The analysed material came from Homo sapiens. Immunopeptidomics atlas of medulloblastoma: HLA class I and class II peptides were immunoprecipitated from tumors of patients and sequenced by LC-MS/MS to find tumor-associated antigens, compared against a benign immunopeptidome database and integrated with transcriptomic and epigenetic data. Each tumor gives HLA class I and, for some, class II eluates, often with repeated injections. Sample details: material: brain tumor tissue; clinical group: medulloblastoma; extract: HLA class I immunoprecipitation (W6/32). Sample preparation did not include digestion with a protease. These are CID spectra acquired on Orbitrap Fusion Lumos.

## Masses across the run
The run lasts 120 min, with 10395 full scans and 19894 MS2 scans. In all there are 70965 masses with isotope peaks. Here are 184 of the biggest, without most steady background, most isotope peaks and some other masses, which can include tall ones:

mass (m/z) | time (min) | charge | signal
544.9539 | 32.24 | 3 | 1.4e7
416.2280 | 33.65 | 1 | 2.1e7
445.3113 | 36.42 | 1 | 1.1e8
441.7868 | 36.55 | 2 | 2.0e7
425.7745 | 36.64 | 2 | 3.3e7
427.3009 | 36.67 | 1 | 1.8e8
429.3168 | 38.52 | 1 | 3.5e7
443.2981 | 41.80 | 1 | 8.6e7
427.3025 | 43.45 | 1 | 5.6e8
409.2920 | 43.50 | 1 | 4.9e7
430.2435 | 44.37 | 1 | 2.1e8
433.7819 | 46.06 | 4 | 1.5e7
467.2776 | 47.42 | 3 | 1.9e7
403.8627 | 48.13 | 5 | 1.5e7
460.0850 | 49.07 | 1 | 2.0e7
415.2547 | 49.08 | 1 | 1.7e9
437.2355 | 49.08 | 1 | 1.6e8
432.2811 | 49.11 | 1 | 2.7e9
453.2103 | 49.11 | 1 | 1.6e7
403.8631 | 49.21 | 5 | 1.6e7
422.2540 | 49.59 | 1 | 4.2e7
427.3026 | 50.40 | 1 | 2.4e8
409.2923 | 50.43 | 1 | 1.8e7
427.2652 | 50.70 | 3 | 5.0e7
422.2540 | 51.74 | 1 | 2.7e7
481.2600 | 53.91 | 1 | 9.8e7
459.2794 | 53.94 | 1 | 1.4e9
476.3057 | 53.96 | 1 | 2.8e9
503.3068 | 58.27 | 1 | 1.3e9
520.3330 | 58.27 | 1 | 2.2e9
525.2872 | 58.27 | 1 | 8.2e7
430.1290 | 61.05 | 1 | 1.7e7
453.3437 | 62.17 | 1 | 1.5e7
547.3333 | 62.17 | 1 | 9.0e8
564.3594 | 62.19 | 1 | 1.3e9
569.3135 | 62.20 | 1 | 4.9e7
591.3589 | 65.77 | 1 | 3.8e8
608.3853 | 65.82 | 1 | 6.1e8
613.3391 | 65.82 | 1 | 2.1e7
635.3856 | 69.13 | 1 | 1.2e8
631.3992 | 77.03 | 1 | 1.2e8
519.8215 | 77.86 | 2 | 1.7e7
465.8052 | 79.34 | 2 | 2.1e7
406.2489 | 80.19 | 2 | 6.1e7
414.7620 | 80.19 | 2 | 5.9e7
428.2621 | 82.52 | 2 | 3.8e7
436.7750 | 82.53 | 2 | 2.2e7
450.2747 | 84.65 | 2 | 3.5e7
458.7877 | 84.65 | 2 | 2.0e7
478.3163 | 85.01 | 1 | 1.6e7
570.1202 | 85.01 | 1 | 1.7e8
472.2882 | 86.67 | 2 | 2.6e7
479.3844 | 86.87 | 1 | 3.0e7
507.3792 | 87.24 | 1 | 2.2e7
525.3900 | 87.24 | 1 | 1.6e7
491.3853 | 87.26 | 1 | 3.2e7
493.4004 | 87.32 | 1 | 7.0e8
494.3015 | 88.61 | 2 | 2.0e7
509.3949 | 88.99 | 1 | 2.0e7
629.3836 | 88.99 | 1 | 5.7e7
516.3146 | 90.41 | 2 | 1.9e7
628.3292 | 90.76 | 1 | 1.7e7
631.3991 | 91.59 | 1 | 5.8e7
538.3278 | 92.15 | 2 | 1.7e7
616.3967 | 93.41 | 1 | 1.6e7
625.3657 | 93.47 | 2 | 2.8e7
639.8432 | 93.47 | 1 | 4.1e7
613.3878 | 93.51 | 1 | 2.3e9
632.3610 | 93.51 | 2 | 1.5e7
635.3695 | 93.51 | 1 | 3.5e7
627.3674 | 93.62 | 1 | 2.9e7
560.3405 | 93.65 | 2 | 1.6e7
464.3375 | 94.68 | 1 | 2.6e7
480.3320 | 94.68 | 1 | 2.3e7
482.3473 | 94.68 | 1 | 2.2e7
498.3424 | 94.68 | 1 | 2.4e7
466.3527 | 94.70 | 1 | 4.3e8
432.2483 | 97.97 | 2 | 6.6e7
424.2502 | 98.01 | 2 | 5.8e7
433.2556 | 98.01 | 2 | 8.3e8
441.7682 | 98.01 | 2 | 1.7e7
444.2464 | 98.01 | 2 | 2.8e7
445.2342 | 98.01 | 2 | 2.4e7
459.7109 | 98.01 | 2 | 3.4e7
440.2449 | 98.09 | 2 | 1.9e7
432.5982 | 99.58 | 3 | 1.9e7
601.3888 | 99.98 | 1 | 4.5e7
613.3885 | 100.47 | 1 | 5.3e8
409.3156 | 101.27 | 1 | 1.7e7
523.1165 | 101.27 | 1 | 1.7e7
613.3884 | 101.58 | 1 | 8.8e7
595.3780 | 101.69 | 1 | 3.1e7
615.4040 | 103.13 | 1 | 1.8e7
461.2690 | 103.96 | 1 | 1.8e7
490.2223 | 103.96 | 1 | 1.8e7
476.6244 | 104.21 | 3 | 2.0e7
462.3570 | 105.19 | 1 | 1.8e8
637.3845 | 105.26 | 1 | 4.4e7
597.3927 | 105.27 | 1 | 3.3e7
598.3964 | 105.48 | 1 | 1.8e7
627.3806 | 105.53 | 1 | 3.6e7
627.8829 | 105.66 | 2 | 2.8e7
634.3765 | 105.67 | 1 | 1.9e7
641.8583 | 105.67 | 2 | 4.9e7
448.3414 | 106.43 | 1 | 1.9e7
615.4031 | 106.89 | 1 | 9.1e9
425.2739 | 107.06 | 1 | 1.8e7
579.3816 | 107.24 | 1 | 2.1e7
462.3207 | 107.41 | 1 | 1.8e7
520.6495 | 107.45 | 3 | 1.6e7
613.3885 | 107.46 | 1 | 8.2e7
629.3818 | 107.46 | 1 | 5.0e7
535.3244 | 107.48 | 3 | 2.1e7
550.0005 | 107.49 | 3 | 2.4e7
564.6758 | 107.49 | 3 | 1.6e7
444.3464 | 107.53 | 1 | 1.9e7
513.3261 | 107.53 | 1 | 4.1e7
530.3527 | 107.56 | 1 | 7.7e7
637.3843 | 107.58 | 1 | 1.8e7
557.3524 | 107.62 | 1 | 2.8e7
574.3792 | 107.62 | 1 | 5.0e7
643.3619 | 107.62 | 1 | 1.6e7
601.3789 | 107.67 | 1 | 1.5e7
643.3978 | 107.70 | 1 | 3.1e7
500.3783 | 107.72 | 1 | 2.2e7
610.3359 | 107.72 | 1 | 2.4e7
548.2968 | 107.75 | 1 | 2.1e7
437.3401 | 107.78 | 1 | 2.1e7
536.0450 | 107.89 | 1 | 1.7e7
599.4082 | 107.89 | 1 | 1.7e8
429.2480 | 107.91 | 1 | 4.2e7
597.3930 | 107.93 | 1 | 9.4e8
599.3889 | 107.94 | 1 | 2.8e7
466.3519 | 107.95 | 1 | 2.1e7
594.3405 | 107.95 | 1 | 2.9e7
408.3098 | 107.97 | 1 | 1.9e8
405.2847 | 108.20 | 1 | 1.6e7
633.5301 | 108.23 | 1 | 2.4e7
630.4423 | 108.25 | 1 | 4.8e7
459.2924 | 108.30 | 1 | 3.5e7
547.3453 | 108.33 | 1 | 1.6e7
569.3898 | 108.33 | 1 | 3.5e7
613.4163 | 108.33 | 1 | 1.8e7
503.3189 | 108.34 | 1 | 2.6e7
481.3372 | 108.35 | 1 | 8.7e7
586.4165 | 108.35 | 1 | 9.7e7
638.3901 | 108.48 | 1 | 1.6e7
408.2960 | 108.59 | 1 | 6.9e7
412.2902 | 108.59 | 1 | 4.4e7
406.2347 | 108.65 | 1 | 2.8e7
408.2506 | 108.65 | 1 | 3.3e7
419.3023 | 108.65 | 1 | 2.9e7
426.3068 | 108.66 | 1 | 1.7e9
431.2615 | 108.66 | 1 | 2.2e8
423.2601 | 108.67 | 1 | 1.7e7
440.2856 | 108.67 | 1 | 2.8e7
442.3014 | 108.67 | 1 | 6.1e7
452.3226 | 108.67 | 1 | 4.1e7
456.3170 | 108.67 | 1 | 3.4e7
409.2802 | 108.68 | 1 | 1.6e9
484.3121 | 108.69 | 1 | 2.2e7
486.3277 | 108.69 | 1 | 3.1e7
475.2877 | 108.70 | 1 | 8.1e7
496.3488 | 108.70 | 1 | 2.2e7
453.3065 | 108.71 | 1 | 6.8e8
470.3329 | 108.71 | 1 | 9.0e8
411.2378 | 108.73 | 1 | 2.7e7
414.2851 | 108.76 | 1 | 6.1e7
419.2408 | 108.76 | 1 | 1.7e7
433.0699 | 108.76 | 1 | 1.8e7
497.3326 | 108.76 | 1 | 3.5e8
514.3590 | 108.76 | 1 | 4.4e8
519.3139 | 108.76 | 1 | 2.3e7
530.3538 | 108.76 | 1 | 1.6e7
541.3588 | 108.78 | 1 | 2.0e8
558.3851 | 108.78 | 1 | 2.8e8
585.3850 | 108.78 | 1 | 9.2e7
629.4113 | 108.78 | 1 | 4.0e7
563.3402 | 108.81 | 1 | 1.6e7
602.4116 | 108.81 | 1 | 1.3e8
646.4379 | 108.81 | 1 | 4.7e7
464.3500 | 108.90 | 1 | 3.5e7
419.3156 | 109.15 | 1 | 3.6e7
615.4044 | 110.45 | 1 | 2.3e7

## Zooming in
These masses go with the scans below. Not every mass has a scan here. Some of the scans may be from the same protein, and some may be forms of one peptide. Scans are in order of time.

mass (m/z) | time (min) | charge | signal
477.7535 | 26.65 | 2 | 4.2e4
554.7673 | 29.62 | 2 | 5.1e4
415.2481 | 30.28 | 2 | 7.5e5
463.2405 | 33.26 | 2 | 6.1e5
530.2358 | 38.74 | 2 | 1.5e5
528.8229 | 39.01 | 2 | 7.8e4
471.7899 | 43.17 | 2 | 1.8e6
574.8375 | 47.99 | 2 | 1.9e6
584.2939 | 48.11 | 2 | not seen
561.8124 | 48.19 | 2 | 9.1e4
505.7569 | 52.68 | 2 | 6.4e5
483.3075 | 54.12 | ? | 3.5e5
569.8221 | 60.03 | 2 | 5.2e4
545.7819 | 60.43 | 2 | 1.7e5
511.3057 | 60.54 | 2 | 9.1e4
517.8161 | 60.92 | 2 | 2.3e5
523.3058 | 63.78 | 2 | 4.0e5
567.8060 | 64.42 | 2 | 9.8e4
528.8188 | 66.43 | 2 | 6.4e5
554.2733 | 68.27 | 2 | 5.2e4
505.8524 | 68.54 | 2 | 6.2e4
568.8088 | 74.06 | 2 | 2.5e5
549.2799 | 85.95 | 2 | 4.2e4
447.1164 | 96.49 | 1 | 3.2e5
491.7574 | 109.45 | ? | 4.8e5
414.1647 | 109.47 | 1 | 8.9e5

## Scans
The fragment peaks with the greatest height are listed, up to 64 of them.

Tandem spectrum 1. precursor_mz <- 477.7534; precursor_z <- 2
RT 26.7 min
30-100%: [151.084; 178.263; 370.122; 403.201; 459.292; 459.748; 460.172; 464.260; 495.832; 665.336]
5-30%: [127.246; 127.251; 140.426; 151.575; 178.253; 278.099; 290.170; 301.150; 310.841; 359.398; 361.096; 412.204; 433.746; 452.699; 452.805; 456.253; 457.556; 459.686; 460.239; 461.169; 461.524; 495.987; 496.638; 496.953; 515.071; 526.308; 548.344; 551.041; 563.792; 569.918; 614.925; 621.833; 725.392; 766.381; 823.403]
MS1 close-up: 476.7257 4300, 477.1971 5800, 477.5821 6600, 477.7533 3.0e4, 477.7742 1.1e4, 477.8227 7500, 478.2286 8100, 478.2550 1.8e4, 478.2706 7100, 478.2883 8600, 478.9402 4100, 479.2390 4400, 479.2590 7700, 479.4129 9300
Potential peptides:
- TQAHVQTGI: 95%
Protein: Ataxin-2-like protein (ATXN2L, Q8WWM7)
Matched peaks: y3 at 290.170; b3 at 301.150; b8-H2O^2 at 403.201; b8^2 at 412.204; b6 at 665.336; y7 at 725.392; b7 at 766.381; b8 at 823.403

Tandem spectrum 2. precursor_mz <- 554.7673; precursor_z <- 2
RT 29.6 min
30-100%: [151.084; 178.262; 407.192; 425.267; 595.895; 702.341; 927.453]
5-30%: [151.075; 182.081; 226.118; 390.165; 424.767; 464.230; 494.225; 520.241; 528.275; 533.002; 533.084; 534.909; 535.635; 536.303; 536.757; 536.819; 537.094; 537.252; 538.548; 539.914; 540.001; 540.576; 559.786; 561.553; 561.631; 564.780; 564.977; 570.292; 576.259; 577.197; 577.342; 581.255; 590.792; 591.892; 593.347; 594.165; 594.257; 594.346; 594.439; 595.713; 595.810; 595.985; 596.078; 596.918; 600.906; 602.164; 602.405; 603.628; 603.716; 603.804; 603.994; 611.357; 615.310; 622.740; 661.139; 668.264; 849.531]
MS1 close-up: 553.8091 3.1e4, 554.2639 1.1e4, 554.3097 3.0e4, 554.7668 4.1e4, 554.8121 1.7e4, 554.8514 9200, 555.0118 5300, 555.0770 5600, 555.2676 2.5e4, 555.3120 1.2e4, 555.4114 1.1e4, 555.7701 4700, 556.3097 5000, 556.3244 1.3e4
Potential peptides:
- REIESSPQY: 98%
Protein: Ataxin-2-like protein (ATXN2L, Q8WWM7)
Matched peaks: y1 at 182.081; y3-NH3 at 390.165; y3 at 407.192; b8^2 at 464.230; y4 at 494.225; b4 at 528.275; y5 at 581.255; b5 at 615.310; b6 at 702.341; b8 at 927.453

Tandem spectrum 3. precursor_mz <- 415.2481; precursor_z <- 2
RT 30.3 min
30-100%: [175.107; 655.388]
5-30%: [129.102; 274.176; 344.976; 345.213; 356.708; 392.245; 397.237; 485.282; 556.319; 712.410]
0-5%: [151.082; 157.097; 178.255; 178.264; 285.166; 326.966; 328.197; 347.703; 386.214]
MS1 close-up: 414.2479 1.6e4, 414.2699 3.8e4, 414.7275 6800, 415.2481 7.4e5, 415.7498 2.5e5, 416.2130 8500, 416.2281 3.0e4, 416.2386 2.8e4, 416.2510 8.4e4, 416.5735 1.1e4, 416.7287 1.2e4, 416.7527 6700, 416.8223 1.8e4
Potential peptides:
- RQTVAVGV: 99%
Protein: Elongation factor 1-alpha 1 (EEF1A1, P68104) (or a close relative)
Matched peaks: y2-H2O at 157.097; y2 at 175.107; y3 at 274.176; b2 at 285.166; b6^2 at 328.197; y4 at 345.213; b7-H2O^2 at 347.703; b7^2 at 356.708; b3 at 386.214; b4 at 485.282; b5 at 556.319; b6 at 655.388; b7 at 712.410

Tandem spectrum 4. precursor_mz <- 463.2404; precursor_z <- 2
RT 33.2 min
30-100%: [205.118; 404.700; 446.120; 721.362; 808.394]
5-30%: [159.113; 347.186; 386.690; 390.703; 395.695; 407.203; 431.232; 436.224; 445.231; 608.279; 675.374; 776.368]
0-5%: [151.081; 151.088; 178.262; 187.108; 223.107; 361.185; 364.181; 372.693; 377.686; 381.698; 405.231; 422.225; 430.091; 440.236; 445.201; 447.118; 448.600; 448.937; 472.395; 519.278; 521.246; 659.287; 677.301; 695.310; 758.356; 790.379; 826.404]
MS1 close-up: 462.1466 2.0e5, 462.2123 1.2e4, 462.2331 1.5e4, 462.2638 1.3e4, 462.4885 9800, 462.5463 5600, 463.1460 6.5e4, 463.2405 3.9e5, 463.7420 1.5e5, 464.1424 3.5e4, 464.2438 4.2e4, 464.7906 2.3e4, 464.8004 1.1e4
Potential peptides:
- SYRGGSISV: 99%
Protein: Nucleolar and coiled-body phosphoprotein 1 (NOLC1, Q14978)
Matched peaks: y2-H2O at 187.108; y2 at 205.118; a2 at 223.107; b7^2 at 361.185; b8-H2O^2 at 395.695; b8^2 at 404.700; y4 at 405.231; b3 at 407.203; y6 at 519.278; b5 at 521.246; b6 at 608.279; y7 at 675.374; b7 at 721.362; b8-H2O at 790.379; b8 at 808.394

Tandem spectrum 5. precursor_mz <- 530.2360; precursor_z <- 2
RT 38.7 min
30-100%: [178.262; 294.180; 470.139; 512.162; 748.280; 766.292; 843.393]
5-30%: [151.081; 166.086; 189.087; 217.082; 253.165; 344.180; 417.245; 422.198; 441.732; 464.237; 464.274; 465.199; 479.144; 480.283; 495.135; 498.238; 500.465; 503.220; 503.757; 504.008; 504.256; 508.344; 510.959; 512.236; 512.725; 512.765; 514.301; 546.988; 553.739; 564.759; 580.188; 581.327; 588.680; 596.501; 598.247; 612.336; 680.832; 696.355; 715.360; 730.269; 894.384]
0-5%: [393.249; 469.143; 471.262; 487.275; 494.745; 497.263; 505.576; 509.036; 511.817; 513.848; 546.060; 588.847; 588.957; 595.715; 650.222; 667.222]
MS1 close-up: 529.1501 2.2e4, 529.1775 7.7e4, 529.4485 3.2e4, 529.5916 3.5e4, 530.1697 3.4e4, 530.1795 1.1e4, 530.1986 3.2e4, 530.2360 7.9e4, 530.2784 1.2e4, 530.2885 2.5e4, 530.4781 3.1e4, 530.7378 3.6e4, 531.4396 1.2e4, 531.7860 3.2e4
Potential peptides:
- SEM(ox)DTSVKF: 99%
Protein: Integrin alpha-V (ITGAV, P06756)
Matched peaks: y1 at 166.086; a2 at 189.087; b2 at 217.082; y2 at 294.180; y3 at 393.249; y7^2 at 422.198; b4 at 479.144; y4 at 480.283; prec-CH4SO^2 at 498.238; b5 at 580.188; y5 at 581.327; b6 at 667.222; y6 at 696.355; b7-H2O at 748.280; b7 at 766.292; y7 at 843.393; b8 at 894.384

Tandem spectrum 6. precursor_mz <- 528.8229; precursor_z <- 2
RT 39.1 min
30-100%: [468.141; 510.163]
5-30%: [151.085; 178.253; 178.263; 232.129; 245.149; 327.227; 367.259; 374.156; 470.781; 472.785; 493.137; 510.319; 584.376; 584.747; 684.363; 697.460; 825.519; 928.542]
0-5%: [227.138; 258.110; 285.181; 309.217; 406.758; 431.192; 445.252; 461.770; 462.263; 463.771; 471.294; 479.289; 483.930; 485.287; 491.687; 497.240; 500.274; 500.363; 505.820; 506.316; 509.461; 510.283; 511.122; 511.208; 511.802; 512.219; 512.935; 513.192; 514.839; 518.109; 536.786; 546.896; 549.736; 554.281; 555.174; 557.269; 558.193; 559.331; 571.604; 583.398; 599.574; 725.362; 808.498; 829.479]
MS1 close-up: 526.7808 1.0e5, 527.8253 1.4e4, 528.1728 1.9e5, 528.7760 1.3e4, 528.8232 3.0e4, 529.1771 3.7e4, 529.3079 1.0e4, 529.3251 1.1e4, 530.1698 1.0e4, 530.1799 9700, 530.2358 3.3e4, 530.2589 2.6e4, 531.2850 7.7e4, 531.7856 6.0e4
Potential peptides:
- KVKDILQNV: 90%
Protein: ATP-dependent DNA helicase Q1 (RECQL, P46063)
Matched peaks: y2 at 232.129; b8-NH3^2 at 461.770; b4 at 471.294; b5 at 584.376; b6 at 697.460; b7-NH3 at 808.498; b7 at 825.519; y7 at 829.479; y8 at 928.542

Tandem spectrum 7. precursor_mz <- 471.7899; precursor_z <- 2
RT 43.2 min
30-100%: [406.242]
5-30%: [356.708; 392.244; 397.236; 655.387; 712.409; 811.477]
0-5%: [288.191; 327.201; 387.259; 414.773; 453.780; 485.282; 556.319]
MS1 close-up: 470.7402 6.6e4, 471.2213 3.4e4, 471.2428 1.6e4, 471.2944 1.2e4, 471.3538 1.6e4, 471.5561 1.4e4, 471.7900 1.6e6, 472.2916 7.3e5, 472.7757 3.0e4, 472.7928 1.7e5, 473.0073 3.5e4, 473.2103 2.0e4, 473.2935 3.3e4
Compared with scan 3, this peptide measures about 113.08 Da heavier. The peaks in common include that scan's b4, b5, b6, b7 and b7^2. Shifted by that mass: that scan's y2 to 288.191 (y3 here), y3 to 387.259 (y4 here).
Potential peptides:
- RQTVAVGVI: 99%
Protein: Elongation factor 1-alpha 1 (EEF1A1, P68104) (or a close relative)
Matched peaks: y3 at 288.191; int. VAVG at 327.201; b7^2 at 356.708; y4 at 387.259; b8-H2O^2 at 397.236; b8^2 at 406.242; b4 at 485.282; b5 at 556.319; b6 at 655.387; b7 at 712.409; b8 at 811.477

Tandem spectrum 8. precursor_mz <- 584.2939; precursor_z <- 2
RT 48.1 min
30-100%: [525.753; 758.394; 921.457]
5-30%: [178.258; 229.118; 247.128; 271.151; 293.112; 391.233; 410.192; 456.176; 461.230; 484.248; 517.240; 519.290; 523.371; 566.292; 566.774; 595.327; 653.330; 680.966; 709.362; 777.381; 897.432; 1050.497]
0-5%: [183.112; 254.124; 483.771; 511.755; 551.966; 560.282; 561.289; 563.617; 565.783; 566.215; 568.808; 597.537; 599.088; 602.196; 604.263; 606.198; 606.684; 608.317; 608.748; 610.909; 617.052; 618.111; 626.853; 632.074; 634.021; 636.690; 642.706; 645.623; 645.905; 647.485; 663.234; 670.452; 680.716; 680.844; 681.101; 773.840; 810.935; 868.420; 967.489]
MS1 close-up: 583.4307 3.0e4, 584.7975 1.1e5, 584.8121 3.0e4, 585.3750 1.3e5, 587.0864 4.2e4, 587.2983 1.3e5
Potential peptides:
- NRPNLYYEV: 99%
Protein: ATP-dependent DNA helicase Q1 (RECQL, P46063)
Matched peaks: y2-H2O at 229.118; y2 at 247.128; b2-NH3 at 254.124; b2 at 271.151; int. YE at 293.112; y3 at 410.192; int. YYE at 456.176; b7^2 at 461.230; b8-NH3^2 at 517.240; b8^2 at 525.753; b5 at 595.327; b6 at 758.394; y7 at 897.432; b7 at 921.457; b8 at 1050.497

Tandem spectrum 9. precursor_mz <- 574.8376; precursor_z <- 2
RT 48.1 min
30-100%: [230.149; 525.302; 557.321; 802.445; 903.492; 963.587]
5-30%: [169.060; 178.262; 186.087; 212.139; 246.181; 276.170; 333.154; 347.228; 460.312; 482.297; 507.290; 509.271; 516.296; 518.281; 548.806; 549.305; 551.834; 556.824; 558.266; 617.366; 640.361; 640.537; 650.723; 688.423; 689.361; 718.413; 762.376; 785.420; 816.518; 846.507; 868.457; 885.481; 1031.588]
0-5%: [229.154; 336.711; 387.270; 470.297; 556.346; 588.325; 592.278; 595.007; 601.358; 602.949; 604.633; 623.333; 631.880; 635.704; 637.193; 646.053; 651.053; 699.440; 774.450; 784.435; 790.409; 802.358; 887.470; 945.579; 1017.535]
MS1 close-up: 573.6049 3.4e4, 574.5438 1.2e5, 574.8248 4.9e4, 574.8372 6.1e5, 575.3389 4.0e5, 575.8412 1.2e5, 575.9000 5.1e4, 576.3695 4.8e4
Potential peptides:
- GQFKDIITKV: 99%
Protein: Clathrin heavy chain 1 (CLTC, Q00610) (or a close relative)
Matched peaks: b2-NH3 at 169.060; b2 at 186.087; int. TK-H2O at 212.139; y2-NH3 at 229.154; int. TK at 230.149; y2 at 246.181; int. FK at 276.170; b3 at 333.154; y3 at 347.228; y4 at 460.312; int. KDII at 470.297; y8^2 at 482.297; b9-H2O^2 at 507.290; b9^2 at 516.296; b5-H2O at 558.266; y6 at 688.423; b6 at 689.361; a7 at 774.450; b7-H2O at 784.435; b7-NH3 at 785.420; b7 at 802.445; y7 at 816.518; b8-H2O at 885.481; b8 at 903.492; y8-H2O at 945.579; y8 at 963.587; b9 at 1031.588

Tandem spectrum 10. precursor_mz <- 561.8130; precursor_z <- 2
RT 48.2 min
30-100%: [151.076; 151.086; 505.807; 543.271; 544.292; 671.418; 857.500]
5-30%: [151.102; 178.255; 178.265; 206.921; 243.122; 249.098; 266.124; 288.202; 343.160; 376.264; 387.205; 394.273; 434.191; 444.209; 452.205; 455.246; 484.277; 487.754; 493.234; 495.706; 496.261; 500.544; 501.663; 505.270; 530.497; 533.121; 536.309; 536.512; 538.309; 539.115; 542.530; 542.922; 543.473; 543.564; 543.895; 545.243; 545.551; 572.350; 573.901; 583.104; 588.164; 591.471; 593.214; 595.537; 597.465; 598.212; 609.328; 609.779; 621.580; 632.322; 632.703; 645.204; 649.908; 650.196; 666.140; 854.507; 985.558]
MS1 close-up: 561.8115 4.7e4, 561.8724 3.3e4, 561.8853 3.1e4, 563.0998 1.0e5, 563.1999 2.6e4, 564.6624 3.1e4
Potential peptides:
- HQWVNGIRI: 99%
Protein: Ras-associated and pleckstrin homology domains-containing protein 1 (RAPH1, Q70E73)
Matched peaks: b2-NH3 at 249.098; b2 at 266.124; y2 at 288.202; b3-H2O at 434.191; b3 at 452.205; b8-NH3^2 at 487.754; b8^2 at 496.261; y5 at 572.350; y6 at 671.418; y7 at 857.500; y8 at 985.558

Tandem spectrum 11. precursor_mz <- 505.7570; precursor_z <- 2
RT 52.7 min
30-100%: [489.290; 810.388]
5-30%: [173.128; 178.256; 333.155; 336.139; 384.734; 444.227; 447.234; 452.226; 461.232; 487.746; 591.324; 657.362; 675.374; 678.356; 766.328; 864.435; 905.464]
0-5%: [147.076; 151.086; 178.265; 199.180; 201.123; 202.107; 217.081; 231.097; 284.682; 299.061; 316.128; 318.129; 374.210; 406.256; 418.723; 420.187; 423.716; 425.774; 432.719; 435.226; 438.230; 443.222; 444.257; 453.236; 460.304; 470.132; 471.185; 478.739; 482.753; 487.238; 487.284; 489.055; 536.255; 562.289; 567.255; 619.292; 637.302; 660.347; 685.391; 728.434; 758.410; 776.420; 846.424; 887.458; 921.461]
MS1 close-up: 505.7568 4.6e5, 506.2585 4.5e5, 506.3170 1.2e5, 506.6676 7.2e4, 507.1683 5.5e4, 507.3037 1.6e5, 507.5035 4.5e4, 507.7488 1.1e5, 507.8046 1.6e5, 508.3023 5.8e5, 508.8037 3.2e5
Potential peptides:
- SLSRFSWGA: 99%
Protein: Myelin basic protein (MBP, P02686)
Matched peaks: y2 at 147.076; a2 at 173.128; b2 at 201.123; y3 at 333.155; y4 at 420.187; b7-H2O^2 at 423.716; b7^2 at 432.719; b4 at 444.257; b8-H2O^2 at 452.226; y8-H2O^2 at 453.236; b8^2 at 461.232; y5 at 567.255; b5 at 591.324; b6-H2O at 660.347; b6 at 678.356; y7 at 810.388; b7-H2O at 846.424; b7 at 864.435; y8-H2O at 905.464; b8 at 921.461
Probably mixed in: LLM(ox)TSLTES (2+), giving y3 at 336.139; b3 at 374.210; y5 at 536.255; b5 at 562.289; y6 at 637.302; b6 at 675.374; b7 at 776.420

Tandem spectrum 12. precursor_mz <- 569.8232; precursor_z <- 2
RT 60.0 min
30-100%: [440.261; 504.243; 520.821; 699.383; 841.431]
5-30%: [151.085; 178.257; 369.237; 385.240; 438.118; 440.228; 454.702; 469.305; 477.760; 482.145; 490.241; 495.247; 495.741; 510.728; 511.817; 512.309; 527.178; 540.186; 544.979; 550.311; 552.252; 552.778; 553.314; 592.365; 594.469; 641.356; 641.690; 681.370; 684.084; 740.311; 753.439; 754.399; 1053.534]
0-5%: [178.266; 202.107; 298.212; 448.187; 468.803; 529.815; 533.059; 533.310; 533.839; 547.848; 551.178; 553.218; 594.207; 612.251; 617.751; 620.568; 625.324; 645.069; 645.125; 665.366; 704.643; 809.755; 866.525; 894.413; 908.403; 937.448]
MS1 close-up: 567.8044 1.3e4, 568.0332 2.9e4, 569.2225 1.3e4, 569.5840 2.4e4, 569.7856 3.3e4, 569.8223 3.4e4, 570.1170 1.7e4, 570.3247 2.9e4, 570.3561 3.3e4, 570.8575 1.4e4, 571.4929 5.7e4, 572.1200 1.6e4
Potential peptides:
- ALISWQPPRA: 90%
Protein: Tenascin-R (TNR, Q92752)
Matched peaks: b3 at 298.212; b4 at 385.240; y4 at 440.261; y8^2 at 477.760; b5-H2O at 553.314; b6-H2O at 681.370; b6 at 699.383; y6 at 754.399; y7 at 841.431

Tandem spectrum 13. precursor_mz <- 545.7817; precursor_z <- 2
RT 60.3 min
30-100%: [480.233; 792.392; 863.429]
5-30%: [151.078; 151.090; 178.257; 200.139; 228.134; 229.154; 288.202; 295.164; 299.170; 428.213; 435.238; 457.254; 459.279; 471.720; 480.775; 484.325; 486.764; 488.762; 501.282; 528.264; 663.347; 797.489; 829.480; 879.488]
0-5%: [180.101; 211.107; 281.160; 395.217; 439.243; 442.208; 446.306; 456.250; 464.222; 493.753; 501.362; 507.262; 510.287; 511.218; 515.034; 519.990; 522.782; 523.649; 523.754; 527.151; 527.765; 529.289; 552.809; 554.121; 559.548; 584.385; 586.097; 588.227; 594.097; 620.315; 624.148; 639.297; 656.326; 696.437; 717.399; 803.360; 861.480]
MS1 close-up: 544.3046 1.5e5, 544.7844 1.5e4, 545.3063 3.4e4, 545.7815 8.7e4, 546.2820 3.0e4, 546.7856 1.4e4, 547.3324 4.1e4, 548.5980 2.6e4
Potential peptides:
- NLAEDIM(ox)RL: 99%
Protein: Vimentin (VIM, P08670)
Matched peaks: a2 at 200.139; b2-NH3 at 211.107; b2 at 228.134; b3-H2O at 281.160; y2 at 288.202; b3 at 299.170; b4 at 428.213; y3 at 435.238; b8-NH3^2 at 471.720; b8^2 at 480.233; y4-CH4SO at 484.325; y8^2 at 488.762; b6-NH3 at 639.297; b6 at 656.326; y5 at 663.347; y6 at 792.392; b7 at 803.360; y7 at 863.429

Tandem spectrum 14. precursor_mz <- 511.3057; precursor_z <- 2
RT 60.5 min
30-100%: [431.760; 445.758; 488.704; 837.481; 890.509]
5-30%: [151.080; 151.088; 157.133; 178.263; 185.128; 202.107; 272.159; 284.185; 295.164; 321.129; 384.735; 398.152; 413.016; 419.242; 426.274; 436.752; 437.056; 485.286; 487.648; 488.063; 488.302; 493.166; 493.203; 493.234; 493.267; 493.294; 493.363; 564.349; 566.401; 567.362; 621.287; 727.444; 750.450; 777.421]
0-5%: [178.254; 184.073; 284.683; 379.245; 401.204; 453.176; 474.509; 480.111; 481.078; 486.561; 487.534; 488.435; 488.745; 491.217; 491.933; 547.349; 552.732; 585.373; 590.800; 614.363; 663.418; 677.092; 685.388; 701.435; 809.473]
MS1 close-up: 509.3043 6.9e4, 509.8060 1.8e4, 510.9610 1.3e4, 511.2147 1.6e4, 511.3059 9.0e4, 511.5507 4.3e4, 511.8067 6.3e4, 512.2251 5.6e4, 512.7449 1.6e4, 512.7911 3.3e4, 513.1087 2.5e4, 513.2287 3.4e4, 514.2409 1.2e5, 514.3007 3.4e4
Potential peptides:
- AISSVRLYI: 99%
Protein: Exosome RNA helicase MTR4 (MTREX, P42285)
Matched peaks: a2 at 157.133; b2 at 185.128; b3 at 272.159; y2 at 295.164; y7^2 at 419.242; b8-H2O^2 at 436.752; b8^2 at 445.758; y4 at 564.349; b6 at 614.363; y5 at 663.418; b7 at 727.444; y6 at 750.450; y7 at 837.481; b8 at 890.509

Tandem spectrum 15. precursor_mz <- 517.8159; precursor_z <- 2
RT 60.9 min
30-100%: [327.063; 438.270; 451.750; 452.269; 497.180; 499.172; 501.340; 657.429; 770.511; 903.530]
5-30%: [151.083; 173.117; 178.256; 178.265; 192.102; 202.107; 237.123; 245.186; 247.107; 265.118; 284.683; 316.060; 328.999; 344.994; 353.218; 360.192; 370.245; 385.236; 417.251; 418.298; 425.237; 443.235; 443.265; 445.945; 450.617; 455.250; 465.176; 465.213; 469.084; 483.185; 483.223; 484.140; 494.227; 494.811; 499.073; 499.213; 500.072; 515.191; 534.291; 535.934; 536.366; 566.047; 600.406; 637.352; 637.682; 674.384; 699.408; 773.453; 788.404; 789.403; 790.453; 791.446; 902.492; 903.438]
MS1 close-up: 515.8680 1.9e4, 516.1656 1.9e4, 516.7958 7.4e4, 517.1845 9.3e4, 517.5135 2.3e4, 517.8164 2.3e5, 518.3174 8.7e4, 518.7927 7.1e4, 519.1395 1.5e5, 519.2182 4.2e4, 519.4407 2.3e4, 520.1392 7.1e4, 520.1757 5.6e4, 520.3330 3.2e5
Potential peptides:
- YTLGVKQLI: 99%
Protein: Elongation factor 1-alpha 1 (EEF1A1, P68104) (or a close relative)
Matched peaks: a2 at 237.123; y2 at 245.186; b2-H2O at 247.107; b2 at 265.118; b3-H2O at 360.192; int. KQL at 370.245; b8-H2O^2 at 443.265; b8^2 at 452.269; y4 at 501.340; b5 at 534.291; y5 at 600.406; y6 at 657.429; y7 at 770.511; b7 at 790.453; b8 at 903.530

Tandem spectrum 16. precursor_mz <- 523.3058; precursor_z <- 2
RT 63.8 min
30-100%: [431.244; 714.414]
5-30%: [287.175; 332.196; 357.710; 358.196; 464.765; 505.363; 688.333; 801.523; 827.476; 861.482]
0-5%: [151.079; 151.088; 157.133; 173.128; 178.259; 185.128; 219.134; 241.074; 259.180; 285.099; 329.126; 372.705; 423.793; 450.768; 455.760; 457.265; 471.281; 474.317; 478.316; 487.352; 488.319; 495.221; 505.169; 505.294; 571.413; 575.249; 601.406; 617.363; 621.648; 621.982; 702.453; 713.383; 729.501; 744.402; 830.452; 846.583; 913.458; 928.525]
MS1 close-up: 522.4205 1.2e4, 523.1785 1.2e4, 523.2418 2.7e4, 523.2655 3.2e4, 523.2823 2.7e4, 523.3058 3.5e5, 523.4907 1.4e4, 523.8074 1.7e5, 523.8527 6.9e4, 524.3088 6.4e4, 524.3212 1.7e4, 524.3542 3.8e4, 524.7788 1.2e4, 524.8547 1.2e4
Potential peptides:
- ALFPERITV: 99%
Protein: Alpha-tubulin N-acetyltransferase 1 (ATAT1, Q5SQI0)
Matched peaks: a2 at 157.133; b2 at 185.128; y2 at 219.134; b3 at 332.196; y6^2 at 357.710; y7^2 at 431.244; b8-H2O^2 at 455.760; b8^2 at 464.765; y4 at 488.319; y5 at 617.363; y6 at 714.414; b7 at 827.476; y7 at 861.482; b8 at 928.525

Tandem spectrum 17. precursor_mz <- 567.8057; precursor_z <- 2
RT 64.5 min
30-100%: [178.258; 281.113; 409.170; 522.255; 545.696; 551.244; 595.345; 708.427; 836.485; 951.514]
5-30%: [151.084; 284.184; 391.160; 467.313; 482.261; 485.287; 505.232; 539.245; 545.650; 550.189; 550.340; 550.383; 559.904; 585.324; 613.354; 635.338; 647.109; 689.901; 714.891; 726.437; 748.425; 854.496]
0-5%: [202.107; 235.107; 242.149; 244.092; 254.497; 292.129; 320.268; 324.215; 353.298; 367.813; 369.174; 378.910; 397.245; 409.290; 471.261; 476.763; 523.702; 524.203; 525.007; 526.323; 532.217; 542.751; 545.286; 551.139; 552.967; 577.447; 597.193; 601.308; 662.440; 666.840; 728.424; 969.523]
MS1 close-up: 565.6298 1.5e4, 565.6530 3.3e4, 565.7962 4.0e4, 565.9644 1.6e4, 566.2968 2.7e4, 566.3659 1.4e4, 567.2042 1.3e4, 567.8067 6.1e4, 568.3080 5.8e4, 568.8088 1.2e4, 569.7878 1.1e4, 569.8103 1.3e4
Potential peptides:
- EEKLIIQDF: 99%
Protein: Receptor-type tyrosine-protein phosphatase zeta (PTPRZ1, P23471)
Matched peaks: int. IQ at 242.149; int. QD at 244.092; y2 at 281.113; b3-H2O at 369.174; y3-H2O at 391.160; y3 at 409.170; b4-H2O at 482.261; y4-NH3 at 505.232; y4 at 522.255; b5-H2O at 595.345; b5 at 613.354; y5 at 635.338; b6-H2O at 708.427; b6 at 726.437; y6 at 748.425; b7-H2O at 836.485; b7 at 854.496; b8-H2O at 951.514; b8 at 969.523

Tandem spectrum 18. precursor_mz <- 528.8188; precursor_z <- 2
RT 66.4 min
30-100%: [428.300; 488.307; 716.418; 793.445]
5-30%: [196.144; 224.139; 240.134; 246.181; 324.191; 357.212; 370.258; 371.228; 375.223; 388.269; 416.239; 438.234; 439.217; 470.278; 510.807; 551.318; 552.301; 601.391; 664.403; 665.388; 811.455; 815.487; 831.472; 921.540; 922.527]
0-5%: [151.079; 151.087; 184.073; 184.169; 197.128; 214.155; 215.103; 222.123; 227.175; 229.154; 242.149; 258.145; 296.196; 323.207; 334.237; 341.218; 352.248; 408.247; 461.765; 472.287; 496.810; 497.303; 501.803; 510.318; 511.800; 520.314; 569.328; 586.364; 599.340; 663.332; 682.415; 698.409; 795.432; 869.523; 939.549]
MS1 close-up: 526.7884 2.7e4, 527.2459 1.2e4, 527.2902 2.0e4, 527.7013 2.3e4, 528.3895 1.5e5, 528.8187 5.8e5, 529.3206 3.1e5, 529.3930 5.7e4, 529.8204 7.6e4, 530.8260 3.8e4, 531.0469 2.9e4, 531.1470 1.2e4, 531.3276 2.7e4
Potential peptides:
- QLVDIIEKV: 99%
Protein: Proteasome activator complex subunit 3 (PSME3, P61289)
Matched peaks: a2 at 214.155; int. VD at 215.103; b2-H2O at 224.139; int. II at 227.175; y2-NH3 at 229.154; int. EK-H2O at 240.134; b2 at 242.149; y2 at 246.181; int. EK at 258.145; b3-H2O at 323.207; b3-NH3 at 324.191; b3 at 341.218; y3-H2O at 357.212; int. IEK at 371.228; y3 at 375.223; y7^2 at 408.247; b4-H2O at 438.234; b4-NH3 at 439.217; b8-NH3^2 at 461.765; b8^2 at 470.278; y4 at 488.307; b5-H2O at 551.318; b5-NH3 at 552.301; b5 at 569.328; y5 at 601.391; b6-H2O at 664.403; b6-NH3 at 665.388; b6 at 682.415; y6-H2O at 698.409; y6 at 716.418; b7-H2O at 793.445; b7 at 811.455; y7 at 815.487; b8-H2O at 921.540; b8-NH3 at 922.527; b8 at 939.549

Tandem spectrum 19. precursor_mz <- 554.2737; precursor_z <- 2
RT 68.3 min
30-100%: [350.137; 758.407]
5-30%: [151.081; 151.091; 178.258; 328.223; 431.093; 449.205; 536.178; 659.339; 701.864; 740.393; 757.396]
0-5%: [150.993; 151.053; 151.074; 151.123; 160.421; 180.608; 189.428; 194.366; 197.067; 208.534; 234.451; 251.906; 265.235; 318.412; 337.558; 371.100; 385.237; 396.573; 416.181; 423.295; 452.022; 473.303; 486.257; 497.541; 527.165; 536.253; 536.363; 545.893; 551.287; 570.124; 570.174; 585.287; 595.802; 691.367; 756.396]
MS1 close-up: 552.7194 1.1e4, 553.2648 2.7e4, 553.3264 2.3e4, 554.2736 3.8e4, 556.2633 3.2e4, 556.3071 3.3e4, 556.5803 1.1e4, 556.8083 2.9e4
Potential peptides:
- YVGEPLVCEV: 75%
- another sequence or form: 25%
Protein: Glucose-fructose oxidoreductase domain-containing protein 1 (GFOD1, Q9NXC2), if the peptide is right
Matched peaks: y3 at 350.137; b4 at 449.205; b6 at 659.339; b7-H2O at 740.393; b7 at 758.407

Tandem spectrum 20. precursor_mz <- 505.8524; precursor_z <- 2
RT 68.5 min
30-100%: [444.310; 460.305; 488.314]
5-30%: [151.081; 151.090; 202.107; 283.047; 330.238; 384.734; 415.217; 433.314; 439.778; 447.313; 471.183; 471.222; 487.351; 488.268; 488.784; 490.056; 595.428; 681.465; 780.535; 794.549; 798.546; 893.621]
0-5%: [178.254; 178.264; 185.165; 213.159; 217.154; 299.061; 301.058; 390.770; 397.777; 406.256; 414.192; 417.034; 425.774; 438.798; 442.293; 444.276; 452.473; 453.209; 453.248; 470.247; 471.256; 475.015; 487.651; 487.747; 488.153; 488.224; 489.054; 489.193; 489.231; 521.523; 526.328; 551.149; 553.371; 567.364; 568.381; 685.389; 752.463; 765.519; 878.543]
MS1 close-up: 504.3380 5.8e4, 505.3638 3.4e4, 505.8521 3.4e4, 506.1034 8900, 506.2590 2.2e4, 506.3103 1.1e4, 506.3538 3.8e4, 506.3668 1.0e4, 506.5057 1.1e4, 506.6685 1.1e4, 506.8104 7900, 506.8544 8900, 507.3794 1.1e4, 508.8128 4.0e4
Potential peptides:
- VIKNLILVV: 99%
Protein: Clathrin heavy chain 1 (CLTC, Q00610)
Matched peaks: a2 at 185.165; b2 at 213.159; y2 at 217.154; y3 at 330.238; b7^2 at 397.777; b8-NH3^2 at 438.798; b8^2 at 447.313; b5 at 568.381; b6 at 681.465; b7 at 794.549; y7 at 798.546; b8 at 893.621

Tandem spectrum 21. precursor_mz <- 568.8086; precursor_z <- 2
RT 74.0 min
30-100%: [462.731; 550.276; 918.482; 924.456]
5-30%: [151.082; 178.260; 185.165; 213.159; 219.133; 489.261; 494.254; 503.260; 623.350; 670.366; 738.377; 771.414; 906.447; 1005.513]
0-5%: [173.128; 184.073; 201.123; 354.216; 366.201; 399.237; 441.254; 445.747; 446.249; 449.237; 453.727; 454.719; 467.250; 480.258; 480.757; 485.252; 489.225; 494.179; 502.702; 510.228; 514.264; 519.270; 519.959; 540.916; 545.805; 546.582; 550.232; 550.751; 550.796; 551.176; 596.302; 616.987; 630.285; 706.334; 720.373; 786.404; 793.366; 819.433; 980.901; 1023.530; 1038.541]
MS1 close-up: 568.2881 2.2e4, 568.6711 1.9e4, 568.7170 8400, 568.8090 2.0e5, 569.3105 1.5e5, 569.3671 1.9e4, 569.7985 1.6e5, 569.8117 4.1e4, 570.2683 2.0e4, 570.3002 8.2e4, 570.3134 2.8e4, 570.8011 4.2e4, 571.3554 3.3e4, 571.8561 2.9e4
Potential peptides:
- VLWDRTFSL: 99%
Protein: Signal transducer and activator of transcription 1-alpha/beta (STAT1, P42224)
Matched peaks: a2 at 185.165; y2-H2O at 201.123; b2 at 213.159; y2 at 219.133; y3 at 366.201; b3 at 399.237; y4-H2O at 449.237; y7-H2O^2 at 453.727; y7^2 at 462.731; y4 at 467.250; b8-H2O^2 at 494.254; b8^2 at 503.260; b4 at 514.264; y8^2 at 519.270; y5 at 623.350; b5 at 670.366; y6-H2O at 720.373; y6 at 738.377; b6 at 771.414; y7-H2O at 906.447; b7 at 918.482; y7 at 924.456; b8 at 1005.513

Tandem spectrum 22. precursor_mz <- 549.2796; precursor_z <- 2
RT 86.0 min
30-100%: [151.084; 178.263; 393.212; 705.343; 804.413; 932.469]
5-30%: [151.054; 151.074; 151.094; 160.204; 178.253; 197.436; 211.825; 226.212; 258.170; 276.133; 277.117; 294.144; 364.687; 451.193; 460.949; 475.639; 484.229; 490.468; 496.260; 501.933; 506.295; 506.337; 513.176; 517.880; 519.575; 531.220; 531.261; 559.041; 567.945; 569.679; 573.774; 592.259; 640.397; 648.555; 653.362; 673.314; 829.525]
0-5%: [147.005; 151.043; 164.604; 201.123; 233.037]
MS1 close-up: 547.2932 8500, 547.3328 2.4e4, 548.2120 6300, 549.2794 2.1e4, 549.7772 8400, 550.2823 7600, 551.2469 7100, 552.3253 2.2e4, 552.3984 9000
Potential peptides:
- ISDEFLVQF: 99%
Protein: Unconventional myosin-Ib (MYO1B, O43795)
Matched peaks: b2 at 201.123; y2-H2O at 276.133; y2-NH3 at 277.117; y2 at 294.144; y3 at 393.212; y4 at 506.295; b5 at 592.259; y5 at 653.362; b6 at 705.343; b7 at 804.413; b8 at 932.469

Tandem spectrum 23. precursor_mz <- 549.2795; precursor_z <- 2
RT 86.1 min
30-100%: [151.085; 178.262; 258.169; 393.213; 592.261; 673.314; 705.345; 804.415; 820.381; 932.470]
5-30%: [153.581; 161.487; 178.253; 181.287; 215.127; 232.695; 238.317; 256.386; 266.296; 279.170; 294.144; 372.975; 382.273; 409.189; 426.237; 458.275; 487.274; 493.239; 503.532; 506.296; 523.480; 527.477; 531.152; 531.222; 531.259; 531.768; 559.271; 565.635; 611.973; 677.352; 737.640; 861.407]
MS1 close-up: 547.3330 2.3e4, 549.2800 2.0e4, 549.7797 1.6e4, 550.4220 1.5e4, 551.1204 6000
Same precursor as scan 22 and at about the same time. Recurring here: that scan's b5, b6, b7, b8, y2, y3 and y4.
Potential peptides:
- ISDEFLVQF: 95%
Protein: Unconventional myosin-Ib (MYO1B, O43795)
Matched peaks: y2 at 294.144; y3 at 393.213; y4 at 506.296; b5 at 592.261; a6 at 677.352; b6 at 705.345; b7 at 804.415; b8 at 932.470

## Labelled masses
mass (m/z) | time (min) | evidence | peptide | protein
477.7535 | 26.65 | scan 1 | TQAHVQTGI | ATXN2L
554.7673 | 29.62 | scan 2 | REIESSPQY | ATXN2L
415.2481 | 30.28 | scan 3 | RQTVAVGV | EEF1A1 (or a close relative)
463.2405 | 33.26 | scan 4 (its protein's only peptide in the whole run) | SYRGGSISV | NOLC1 (rests on one peptide)
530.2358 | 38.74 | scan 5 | SEM(ox)DTSVKF | ITGAV
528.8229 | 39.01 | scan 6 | KVKDILQNV | RECQL
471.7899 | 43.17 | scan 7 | RQTVAVGVI | EEF1A1 (or a close relative)
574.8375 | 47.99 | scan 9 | GQFKDIITKV | CLTC (or a close relative)
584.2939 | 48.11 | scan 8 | NRPNLYYEV | RECQL
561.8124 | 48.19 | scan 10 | HQWVNGIRI | RAPH1
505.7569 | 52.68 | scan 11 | SLSRFSWGA | MBP
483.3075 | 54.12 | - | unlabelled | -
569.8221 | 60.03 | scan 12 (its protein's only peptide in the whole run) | ALISWQPPRA | TNR (rests on one peptide)
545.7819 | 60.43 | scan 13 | NLAEDIM(ox)RL | VIM
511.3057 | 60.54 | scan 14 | AISSVRLYI | MTREX
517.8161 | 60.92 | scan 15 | YTLGVKQLI | EEF1A1 (or a close relative)
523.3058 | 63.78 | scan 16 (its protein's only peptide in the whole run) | ALFPERITV | ATAT1 (rests on one peptide)
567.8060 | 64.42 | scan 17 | EEKLIIQDF | PTPRZ1
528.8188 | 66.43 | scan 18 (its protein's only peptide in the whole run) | QLVDIIEKV | PSME3 (rests on one peptide)
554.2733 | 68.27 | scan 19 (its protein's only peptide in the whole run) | YVGEPLVCEV (uncertain) | GFOD1, if the peptide is right (rests on one peptide)
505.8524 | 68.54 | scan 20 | VIKNLILVV | CLTC
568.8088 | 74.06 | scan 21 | VLWDRTFSL | STAT1
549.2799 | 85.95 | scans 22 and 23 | ISDEFLVQF | MYO1B
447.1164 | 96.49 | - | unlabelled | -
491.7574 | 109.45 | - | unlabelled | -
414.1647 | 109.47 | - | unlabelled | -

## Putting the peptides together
- Scans 1 and 2: 2 peptides of Ataxin-2-like protein (ATXN2L, Q8WWM7). These scans cover residues 301-309 and 964-972 of its 1075 residues.
- Scans 3, 7 and 15: 3 peptides of Elongation factor 1-alpha 1 (EEF1A1, P68104). These scans cover residues 141-149 and 430-438 of its 462 residues. Each could also come from a close relative.
- Scans 6 and 8: 2 peptides of ATP-dependent DNA helicase Q1 (RECQL, P46063). These scans cover residues 78-86 and 282-290 of its 649 residues.
- Scans 9 and 20: 2 peptides of Clathrin heavy chain 1 (CLTC, Q00610). These scans cover residues 828-836 and 1389-1398 of its 1675 residues. 1 of the peptides could also come from a close relative.